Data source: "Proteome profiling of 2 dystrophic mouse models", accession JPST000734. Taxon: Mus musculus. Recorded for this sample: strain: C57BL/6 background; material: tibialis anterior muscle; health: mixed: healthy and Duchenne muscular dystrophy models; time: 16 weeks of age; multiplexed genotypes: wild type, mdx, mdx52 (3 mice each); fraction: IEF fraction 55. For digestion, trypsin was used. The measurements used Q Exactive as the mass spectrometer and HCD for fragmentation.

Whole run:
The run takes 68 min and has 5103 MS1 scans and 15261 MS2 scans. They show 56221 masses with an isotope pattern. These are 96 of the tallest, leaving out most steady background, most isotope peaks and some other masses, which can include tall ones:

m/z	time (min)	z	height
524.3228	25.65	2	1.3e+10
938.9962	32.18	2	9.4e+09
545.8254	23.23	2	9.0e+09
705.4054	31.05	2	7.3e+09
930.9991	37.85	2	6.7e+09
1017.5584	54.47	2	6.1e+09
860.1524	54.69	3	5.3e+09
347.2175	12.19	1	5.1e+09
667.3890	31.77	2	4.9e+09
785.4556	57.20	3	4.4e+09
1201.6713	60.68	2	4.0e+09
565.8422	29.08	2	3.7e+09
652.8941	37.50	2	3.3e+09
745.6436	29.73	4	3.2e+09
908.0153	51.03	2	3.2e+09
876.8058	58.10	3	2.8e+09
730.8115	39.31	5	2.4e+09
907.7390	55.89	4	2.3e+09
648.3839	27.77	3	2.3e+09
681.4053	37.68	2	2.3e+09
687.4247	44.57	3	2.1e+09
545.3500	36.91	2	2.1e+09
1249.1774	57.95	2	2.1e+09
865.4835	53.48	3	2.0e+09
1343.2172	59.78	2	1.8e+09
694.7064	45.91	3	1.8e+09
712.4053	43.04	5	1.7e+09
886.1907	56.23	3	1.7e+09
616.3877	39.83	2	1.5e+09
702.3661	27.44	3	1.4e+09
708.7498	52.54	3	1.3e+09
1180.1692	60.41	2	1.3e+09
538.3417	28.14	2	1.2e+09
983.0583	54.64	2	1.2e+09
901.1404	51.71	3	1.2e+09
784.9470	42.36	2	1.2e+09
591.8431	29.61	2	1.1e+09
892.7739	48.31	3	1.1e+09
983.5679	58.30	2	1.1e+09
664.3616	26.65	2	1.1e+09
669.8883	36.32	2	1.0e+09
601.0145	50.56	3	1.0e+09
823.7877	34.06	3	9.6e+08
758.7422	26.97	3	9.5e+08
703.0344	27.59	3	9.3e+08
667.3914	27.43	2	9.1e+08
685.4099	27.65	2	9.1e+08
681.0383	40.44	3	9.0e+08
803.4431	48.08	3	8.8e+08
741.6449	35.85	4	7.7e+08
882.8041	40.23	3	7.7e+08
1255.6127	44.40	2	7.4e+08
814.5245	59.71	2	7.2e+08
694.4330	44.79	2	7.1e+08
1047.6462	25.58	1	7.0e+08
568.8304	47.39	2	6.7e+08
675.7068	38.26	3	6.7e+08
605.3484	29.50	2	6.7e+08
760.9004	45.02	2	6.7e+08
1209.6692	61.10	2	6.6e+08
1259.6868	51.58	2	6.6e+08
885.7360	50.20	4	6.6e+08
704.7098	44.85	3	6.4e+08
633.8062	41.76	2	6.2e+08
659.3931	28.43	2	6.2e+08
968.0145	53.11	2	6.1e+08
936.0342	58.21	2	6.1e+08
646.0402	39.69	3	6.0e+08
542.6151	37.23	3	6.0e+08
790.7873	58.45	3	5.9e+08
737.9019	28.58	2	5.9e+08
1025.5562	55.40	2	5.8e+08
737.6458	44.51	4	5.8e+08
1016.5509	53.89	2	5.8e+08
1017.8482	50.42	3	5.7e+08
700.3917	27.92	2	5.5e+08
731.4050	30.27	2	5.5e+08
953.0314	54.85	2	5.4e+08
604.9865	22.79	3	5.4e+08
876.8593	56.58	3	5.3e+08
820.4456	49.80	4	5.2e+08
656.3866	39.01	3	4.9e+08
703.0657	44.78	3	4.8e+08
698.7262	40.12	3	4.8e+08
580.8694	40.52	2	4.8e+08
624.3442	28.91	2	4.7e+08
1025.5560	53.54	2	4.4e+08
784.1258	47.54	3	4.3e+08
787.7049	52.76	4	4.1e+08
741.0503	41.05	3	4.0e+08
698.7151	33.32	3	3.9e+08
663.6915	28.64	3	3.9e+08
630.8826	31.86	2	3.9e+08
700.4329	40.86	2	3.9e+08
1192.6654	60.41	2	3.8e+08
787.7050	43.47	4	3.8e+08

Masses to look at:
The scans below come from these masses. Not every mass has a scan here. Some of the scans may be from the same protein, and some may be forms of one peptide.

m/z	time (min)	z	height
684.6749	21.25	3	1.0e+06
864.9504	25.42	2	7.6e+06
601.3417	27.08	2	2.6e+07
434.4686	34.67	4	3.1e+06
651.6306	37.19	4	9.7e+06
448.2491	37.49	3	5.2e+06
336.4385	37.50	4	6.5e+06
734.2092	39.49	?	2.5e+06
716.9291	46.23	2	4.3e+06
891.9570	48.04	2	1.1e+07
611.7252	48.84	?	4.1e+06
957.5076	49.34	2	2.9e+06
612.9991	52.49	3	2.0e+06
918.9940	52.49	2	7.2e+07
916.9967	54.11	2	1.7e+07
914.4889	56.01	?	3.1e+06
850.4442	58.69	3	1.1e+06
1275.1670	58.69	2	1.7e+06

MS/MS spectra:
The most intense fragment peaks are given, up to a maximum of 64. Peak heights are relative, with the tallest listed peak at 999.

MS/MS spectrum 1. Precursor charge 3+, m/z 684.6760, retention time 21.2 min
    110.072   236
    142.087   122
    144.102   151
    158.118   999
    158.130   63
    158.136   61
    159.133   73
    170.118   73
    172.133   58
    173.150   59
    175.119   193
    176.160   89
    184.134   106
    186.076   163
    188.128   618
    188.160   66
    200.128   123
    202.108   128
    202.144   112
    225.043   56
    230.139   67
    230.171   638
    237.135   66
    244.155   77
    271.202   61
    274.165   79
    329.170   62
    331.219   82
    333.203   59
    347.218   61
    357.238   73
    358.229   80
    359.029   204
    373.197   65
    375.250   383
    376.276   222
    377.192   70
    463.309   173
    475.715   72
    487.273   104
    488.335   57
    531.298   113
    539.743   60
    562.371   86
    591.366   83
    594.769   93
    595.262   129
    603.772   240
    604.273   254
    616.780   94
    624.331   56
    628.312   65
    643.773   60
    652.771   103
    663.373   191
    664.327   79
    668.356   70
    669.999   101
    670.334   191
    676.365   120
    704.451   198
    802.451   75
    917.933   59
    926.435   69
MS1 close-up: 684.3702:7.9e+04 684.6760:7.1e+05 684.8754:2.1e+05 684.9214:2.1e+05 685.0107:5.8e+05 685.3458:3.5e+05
Peak labels:
110.072: imm H
230.171: intact tag
331.219: b(1)
376.276: y(1)
463.309: y(2)
531.298: b(3)
591.366: y(3)
628.312: y(9)++
668.356: b(4)
704.451: y(4)
Peptide call: [+229.1629]-TAEHEAAQQDLQSK[+229.1629] and a calcium ion in place of two protons (+37.947 Da), position not fixed by the fragments, 0.40

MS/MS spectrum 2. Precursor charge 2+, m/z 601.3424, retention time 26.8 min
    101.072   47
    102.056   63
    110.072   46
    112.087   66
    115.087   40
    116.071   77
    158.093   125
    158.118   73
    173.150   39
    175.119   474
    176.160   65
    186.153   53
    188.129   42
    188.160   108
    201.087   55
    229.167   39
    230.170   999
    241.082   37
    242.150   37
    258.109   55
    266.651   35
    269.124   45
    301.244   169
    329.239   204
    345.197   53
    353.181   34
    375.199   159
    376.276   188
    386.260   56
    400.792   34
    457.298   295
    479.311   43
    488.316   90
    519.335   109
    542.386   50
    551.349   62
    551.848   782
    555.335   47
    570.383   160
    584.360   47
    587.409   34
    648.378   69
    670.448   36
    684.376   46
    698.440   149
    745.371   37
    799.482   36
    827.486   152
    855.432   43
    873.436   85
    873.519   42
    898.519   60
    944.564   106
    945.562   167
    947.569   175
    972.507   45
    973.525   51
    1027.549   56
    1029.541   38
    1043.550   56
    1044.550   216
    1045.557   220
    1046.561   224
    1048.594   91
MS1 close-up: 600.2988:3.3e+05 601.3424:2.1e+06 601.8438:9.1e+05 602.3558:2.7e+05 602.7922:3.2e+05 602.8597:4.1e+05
Peak labels:
101.072: imm Q
102.056: imm E
112.087: imm R-NH3
158.093: y(1)-NH3
175.119: y(1)
230.170: intact tag
301.244: a(1)
329.239: b(1)
375.199: y(3)
457.298: b(2)
542.386: a(3)
570.383: b(3)
670.448: a(4)
698.440: b(4)
827.486: b(5)
855.432: y(7)-H2O
873.436: y(7)
898.519: b(6)
Peptide call: [+229.1629]-VQLQEAER, 0.99

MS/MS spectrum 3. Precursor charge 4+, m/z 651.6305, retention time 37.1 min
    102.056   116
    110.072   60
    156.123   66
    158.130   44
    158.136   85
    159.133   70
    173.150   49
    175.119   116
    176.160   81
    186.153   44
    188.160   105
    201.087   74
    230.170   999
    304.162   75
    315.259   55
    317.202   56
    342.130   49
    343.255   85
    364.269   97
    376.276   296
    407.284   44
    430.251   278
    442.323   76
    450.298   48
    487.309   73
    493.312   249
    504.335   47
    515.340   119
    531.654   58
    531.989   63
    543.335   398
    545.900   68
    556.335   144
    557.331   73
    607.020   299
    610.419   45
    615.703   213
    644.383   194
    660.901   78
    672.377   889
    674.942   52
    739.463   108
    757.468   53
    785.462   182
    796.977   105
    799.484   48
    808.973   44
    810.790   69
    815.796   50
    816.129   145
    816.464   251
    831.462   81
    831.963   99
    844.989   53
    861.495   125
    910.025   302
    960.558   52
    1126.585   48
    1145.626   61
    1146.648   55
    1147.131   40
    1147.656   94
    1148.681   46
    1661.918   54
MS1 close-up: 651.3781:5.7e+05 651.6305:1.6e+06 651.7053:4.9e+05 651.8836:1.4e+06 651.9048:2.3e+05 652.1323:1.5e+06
Peak labels:
102.056: imm E
230.170: intact tag
342.130: internal-PED
364.269: y(3)+++
376.276: y(1)
407.284: y(4)+++
430.251: b(2)
450.298: y(5)+++
487.309: internal-EK[+229.1629]
493.312: y(6)+++
515.340: a(3)
531.654: y(7)+++
531.989: y(7)+++ M+1
543.335: b(3)
545.900: y(3)++
607.020: y(9)+++
610.419: y(4)++
644.383: a(4)
672.377: b(4)
674.942: y(5)++
739.463: y(6)++
757.468: a(5)
785.462: b(5)
796.977: y(7)++
861.495: y(8)++
910.025: y(9)++
1126.585: b(8)
Peptide call: [+229.1629]-E[+14.0157]GLELPEDEEEK[+229.1629]K[+229.1629]K[+229.1629], 0.90

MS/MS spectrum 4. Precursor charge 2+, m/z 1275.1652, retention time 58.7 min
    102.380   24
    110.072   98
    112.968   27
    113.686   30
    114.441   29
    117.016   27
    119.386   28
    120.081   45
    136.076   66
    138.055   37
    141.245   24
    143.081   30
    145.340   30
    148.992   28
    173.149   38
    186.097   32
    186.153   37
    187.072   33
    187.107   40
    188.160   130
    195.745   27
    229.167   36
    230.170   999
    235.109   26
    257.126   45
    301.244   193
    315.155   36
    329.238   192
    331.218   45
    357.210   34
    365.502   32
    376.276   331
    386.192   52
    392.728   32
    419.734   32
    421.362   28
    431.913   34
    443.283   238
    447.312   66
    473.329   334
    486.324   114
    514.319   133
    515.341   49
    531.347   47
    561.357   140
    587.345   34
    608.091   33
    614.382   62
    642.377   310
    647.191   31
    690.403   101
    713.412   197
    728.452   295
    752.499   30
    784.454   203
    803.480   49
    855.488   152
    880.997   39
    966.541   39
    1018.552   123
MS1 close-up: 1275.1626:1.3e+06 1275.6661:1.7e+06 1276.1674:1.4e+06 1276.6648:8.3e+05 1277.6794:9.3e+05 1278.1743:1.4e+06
Peak labels:
136.076: imm Y
143.081: internal-AA
230.170: intact tag
235.109: internal-AY
301.244: a(1)
329.238: b(1)
376.276: y(1)
443.283: b(2)
447.312: y(2)
486.324: a(3)
514.319: b(3)
561.357: y(3)
614.382: a(4)
642.377: b(4)
690.403: y(4)
713.412: b(5)
784.454: b(6)
803.480: y(5)
855.488: b(7)
966.541: y(6)
1018.552: b(8)
Peptide call: [+229.1629]-VNAQAAAYEYMAAYIENAK[+229.1629], 0.99

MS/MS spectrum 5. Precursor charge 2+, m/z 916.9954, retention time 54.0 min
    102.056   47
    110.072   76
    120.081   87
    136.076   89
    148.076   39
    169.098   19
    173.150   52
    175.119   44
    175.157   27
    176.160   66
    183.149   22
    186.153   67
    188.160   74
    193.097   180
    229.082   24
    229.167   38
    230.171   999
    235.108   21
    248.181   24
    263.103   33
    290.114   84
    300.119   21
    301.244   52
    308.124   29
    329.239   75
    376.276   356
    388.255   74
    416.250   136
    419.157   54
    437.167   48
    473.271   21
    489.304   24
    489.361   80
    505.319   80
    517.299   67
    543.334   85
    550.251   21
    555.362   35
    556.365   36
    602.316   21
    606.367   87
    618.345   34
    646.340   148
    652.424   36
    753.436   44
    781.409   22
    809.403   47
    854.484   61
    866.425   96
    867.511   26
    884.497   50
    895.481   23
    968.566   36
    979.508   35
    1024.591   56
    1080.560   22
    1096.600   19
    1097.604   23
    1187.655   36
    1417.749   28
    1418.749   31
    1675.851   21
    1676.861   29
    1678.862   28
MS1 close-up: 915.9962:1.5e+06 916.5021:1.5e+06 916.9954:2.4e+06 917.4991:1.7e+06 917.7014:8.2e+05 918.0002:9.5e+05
Peak labels:
102.056: imm E
120.081: imm F
136.076: imm Y
230.171: intact tag
376.276: y(1)
388.255: a(1)
416.250: b(1)
489.304: a(2)
505.319: y(2)
517.299: b(2)
606.367: y(3)
618.345: a(3)
646.340: b(3)
753.436: y(4)
781.409: a(4)
809.403: b(4)
854.484: y(5)
866.425: b(5)
979.508: b(6)
1024.591: y(7)
1080.560: b(7)
1187.655: y(8)
1417.749: y(10)
1418.749: y(10) M+1
Peptide call: [+229.1629]-WTEYGLTFTEK[+229.1629], 0.99

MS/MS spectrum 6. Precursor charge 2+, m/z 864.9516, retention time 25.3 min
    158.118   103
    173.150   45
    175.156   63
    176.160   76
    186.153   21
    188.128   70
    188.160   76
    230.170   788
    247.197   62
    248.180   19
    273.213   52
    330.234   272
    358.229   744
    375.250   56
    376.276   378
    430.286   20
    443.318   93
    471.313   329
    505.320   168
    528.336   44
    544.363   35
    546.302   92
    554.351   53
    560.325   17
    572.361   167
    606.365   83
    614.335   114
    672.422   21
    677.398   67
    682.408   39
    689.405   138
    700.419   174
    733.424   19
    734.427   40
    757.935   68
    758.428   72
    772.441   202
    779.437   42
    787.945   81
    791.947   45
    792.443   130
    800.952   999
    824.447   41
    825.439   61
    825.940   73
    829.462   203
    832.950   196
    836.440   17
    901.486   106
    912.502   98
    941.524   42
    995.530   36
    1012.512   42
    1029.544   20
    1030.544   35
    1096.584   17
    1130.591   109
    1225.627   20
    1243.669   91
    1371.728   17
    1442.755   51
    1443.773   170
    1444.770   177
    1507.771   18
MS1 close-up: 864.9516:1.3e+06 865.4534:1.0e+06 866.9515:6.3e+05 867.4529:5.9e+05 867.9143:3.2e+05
Peak labels:
230.170: intact tag
330.234: a(1)
358.229: b(1)
376.276: y(1)
443.318: a(2)
471.313: b(2)
505.320: y(2)
544.363: a(3)
554.351: b(3)-H2O
572.361: b(3)
606.365: y(3)
672.422: a(4)
682.408: b(4)-H2O
689.405: y(4)-CH4SO
700.419: b(4)
829.462: b(5)
832.950: p-CH4SO++
836.440: y(5)-CH4SO
912.502: b(6)-CH4SO
Peptide call: [+229.1629]-QLTQEM[+15.9949]M[+15.9949]TEK[+229.1629], 0.99

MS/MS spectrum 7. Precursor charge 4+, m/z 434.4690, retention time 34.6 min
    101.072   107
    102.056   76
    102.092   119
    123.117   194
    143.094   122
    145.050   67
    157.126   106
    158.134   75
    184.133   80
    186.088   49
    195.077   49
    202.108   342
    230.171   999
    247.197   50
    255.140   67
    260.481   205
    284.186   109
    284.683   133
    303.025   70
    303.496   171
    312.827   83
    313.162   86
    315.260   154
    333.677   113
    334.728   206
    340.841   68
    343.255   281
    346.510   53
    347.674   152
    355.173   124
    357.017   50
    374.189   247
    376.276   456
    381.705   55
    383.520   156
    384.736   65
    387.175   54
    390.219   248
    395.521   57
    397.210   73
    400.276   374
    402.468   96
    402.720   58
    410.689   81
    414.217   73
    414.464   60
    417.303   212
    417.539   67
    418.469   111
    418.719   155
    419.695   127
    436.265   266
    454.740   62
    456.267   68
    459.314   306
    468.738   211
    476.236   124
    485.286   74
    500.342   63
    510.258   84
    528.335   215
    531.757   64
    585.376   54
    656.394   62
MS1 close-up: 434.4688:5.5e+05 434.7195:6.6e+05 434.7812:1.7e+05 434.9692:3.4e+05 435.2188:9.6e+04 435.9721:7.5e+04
Peak labels: none made
Peptide call: unassigned

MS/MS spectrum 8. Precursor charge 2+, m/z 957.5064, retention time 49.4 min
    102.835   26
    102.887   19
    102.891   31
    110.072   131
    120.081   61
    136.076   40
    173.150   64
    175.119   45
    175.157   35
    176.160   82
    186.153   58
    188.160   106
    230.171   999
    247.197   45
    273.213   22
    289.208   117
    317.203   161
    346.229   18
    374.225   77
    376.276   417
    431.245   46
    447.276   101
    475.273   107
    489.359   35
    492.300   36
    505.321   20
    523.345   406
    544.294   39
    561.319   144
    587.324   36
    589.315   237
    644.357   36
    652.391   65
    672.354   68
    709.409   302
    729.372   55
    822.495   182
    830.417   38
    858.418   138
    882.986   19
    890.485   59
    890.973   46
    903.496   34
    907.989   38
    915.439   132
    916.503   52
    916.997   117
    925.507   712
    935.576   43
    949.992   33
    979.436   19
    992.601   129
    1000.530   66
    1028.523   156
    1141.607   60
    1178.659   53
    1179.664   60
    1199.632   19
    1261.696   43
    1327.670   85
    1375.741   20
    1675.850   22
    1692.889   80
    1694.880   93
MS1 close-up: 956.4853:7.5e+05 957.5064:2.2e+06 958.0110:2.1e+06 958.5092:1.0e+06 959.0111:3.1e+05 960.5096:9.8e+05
Peak labels:
120.081: imm F
230.171: intact tag
289.208: a(1)
317.203: b(1)
346.229: a(2)
374.225: b(2)
376.276: y(1)
447.276: a(3)
475.273: b(3)
523.345: y(2)
561.319: y(8)++
589.315: b(4)
652.391: y(3)
672.354: b(5)-CH4SO
709.409: y(4)
729.372: b(6)-CH4SO
822.495: y(5)
858.418: b(7)-CH4SO
915.439: b(8)-CH4SO
925.507: p-CH4SO++
935.576: y(6)
979.436: b(8)
992.601: y(7)
1028.523: b(9)-CH4SO
1141.607: b(10)-CH4SO
1178.659: y(9)
1179.664: y(9) M+1
1261.696: y(10)-CH4SO
1327.670: b(12)-CH4SO
1375.741: y(11)-CH4SO
Peptide call: [+229.1629]-SGTNM[+15.9949]GEGLLGEFK[+229.1629], 0.99

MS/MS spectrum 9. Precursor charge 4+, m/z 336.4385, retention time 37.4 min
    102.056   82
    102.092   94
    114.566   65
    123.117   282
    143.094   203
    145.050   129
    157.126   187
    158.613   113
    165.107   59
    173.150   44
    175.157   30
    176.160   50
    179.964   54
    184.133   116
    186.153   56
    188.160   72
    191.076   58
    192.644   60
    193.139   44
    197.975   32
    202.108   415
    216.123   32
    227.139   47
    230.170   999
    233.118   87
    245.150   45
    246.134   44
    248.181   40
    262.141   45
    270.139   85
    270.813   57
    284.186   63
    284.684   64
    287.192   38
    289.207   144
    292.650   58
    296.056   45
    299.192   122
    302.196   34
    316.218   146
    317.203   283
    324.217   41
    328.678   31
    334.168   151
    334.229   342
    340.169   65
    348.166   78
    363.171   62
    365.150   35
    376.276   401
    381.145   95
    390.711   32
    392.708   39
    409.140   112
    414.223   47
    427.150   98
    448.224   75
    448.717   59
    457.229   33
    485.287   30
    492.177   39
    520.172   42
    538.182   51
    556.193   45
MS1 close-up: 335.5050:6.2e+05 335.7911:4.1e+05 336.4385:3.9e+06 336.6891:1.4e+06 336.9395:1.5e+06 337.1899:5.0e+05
Peak labels:
102.056: imm E
230.170: intact tag
289.207: a(1)
317.203: b(1)
328.678: y(3)++
376.276: y(1)
392.708: y(4)++
448.224: y(5)-H2O++
448.717: y(5)-NH3++
457.229: y(5)++
Peptide call: [+229.1629]-SIEQLEK[+229.1629], carrying a calcium ion in place of two protons (+37.947 Da) at an undetermined site, 0.90

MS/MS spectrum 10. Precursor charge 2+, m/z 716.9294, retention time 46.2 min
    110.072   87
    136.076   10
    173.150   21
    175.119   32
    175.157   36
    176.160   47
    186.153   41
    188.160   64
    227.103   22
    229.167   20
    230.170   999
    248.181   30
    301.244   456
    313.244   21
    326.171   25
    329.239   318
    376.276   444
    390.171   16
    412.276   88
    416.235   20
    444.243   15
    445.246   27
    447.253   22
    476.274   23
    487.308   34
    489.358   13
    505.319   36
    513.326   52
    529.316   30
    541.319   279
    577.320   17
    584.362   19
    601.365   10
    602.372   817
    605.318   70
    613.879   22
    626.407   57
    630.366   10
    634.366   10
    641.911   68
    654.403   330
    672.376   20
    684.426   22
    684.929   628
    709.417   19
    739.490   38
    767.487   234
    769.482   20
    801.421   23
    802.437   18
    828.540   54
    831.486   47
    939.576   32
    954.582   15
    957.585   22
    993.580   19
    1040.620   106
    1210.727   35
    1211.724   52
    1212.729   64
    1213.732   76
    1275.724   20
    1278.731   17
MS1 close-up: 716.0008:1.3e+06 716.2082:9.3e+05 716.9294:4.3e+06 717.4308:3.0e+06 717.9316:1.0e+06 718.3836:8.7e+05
Peak labels:
230.170: intact tag
301.244: a(1)
329.239: b(1)
376.276: y(1)
390.171: internal-M[+15.9949]EL
412.276: b(2)-CH4SO
476.274: b(2)
487.308: y(2)-H2O
505.319: y(2)
541.319: b(3)-CH4SO
577.320: a(3)
584.362: y(3)-H2O
602.372: y(3)
605.318: b(3)
654.403: b(4)-CH4SO
684.929: p-CH4SO++
767.487: b(5)-CH4SO
828.540: y(5)
831.486: b(5)
939.576: y(6)-H2O
957.585: y(6)
993.580: b(7)-CH4SO
1040.620: y(7)-CH4SO
Peptide call: [+229.1629]-VM[+15.9949]ELLPEK[+229.1629], 0.99

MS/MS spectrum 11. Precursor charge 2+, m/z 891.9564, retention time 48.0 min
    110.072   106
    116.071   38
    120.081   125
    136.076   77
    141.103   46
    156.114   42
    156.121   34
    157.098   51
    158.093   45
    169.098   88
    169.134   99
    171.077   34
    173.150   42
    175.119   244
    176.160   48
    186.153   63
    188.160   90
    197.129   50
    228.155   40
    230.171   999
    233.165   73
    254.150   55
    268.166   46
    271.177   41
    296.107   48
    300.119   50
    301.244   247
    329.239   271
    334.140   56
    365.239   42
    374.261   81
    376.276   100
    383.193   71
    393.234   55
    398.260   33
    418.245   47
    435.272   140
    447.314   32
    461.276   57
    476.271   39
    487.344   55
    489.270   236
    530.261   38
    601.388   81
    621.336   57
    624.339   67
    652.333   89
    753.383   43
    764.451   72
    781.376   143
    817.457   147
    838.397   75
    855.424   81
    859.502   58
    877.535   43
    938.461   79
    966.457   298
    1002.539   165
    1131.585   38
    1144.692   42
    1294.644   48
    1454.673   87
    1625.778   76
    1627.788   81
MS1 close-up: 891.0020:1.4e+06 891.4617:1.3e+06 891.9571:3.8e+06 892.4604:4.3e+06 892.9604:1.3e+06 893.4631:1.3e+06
Peak labels:
120.081: imm F
136.076: imm Y
157.098: internal-VG
158.093: y(1)-NH3
169.134: internal-PV-CO
175.119: y(1)
197.129: internal-PV
230.171: intact tag
254.150: internal-PVG
271.177: y(2)-NH3
301.244: a(1)
329.239: b(1)
334.140: internal-GEF
383.193: internal-PVGE
418.245: y(3)-NH3
435.272: y(3)
461.276: a(2)
489.270: b(2)
530.261: internal-PVGEF
621.336: y(5)
624.339: a(3)
652.333: b(3)
753.383: a(4)
781.376: b(4)
817.457: y(7)
838.397: b(5)
938.461: a(6)
966.457: b(6)
1002.539: y(9)
1131.585: y(10)
1294.644: y(11)
1454.673: y(12)
Peptide call: [+229.1629]-VC[+57.0215]YEGQPVGEFIR, 0.99

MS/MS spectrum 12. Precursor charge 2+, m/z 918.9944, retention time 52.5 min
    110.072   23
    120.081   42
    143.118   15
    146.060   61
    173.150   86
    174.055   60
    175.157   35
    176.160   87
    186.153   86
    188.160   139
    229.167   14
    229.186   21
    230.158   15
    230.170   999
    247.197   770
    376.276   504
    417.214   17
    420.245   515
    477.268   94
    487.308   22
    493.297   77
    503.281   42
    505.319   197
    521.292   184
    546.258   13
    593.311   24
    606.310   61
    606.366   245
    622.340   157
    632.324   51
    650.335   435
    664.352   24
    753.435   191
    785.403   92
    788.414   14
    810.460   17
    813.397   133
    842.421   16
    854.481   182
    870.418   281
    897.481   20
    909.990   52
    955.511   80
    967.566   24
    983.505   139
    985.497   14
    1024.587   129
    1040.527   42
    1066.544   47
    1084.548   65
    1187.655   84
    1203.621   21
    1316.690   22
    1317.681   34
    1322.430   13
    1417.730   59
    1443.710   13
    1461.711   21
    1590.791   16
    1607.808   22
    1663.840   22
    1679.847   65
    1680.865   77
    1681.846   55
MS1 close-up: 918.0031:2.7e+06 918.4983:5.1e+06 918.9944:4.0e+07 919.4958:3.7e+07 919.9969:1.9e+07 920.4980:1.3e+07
Against scan 5, this peptide measures about 4.00 Da heavier. Recurring here: scan 5's y(1), y(2), y(3), y(4), y(5), y(7), y(8) and y(10). Moved by the same mass: scan 5's b(1) to 420.245, b(2) to 521.292, b(3) to 650.335, b(4) to 813.397, b(5) to 870.418.
Peak labels:
120.081: imm F
230.170: intact tag
376.276: y(1)
420.245: b(1)
487.308: y(2)-H2O
493.297: a(2)
503.281: b(2)-H2O
505.319: y(2)
521.292: b(2)
606.366: y(3)
622.340: a(3)
632.324: b(3)-H2O
650.335: b(3)
753.435: y(4)
785.403: a(4)
813.397: b(4)
842.421: a(5)
854.481: y(5)
870.418: b(5)
909.990: p-H2O++
955.511: a(6)
967.566: y(6)
983.505: b(6)
1024.587: y(7)
1066.544: b(7)-H2O
1084.548: b(7)
1187.655: y(8)
1316.690: y(9)
1417.730: y(10)
1443.710: b(10)-H2O
1461.711: b(10)
Peptide call: [+229.1629]-W[+3.9949]TEYGLTFTEK[+229.1629], 0.90

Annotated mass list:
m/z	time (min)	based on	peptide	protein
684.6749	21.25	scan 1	[+229.1629]-TAEHEAAQQDLQSK[+229.1629] with a calcium ion in place of two protons (+37.947 Da); the site is not settled (only a guess)	Ktn1, if the peptide is right
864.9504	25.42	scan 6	[+229.1629]-QLTQEM[+15.9949]M[+15.9949]TEK[+229.1629]	a variant or close relative of Ktn1
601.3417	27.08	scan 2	[+229.1629]-VQLQEAER	Ktn1
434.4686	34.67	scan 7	no label	-
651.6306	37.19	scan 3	[+229.1629]-E[+14.0157]GLELPEDEEEK[+229.1629]K[+229.1629]K[+229.1629]	Hsp90ab1 (or a close relative)
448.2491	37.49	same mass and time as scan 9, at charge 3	[+229.1629]-SIEQLEK[+229.1629] + a calcium ion in place of two protons (+37.947 Da) (site open)	Gpd1
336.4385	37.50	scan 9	[+229.1629]-SIEQLEK[+229.1629] + a calcium ion in place of two protons (+37.947 Da) (site open)	Gpd1
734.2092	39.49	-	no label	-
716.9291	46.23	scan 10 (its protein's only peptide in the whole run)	[+229.1629]-VM[+15.9949]ELLPEK[+229.1629]	Rab3gap2 (rests on one peptide)
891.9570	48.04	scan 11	[+229.1629]-VC[+57.0215]YEGQPVGEFIR	Gpd1
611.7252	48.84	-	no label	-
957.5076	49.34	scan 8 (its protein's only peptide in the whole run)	[+229.1629]-SGTNM[+15.9949]GEGLLGEFK[+229.1629]	Dgke (rests on one peptide)
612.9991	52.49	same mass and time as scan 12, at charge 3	[+229.1629]-W[+3.9949]TEYGLTFTEK[+229.1629]	Vdac1
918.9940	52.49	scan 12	[+229.1629]-W[+3.9949]TEYGLTFTEK[+229.1629]	Vdac1
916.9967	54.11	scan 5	[+229.1629]-WTEYGLTFTEK[+229.1629]	Vdac1
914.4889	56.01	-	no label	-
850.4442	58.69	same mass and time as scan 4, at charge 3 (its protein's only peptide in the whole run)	[+229.1629]-VNAQAAAYEYMAAYIENAK[+229.1629]	Cops5 (rests on one peptide)
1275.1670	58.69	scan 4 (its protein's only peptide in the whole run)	[+229.1629]-VNAQAAAYEYMAAYIENAK[+229.1629]	Cops5 (rests on one peptide)

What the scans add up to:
- Scans 2 and 6: 2 peptides of Kinectin (Ktn1, Q61595) or of its close relatives. Scan 1 may belong here too.
- Scans 9 and 11: 2 peptides of Glycerol-3-phosphate dehydrogenase [NAD(+)], cytoplasmic (Gpd1, P13707). These scans cover residues 283-289 and 328-340 of its 349 residues.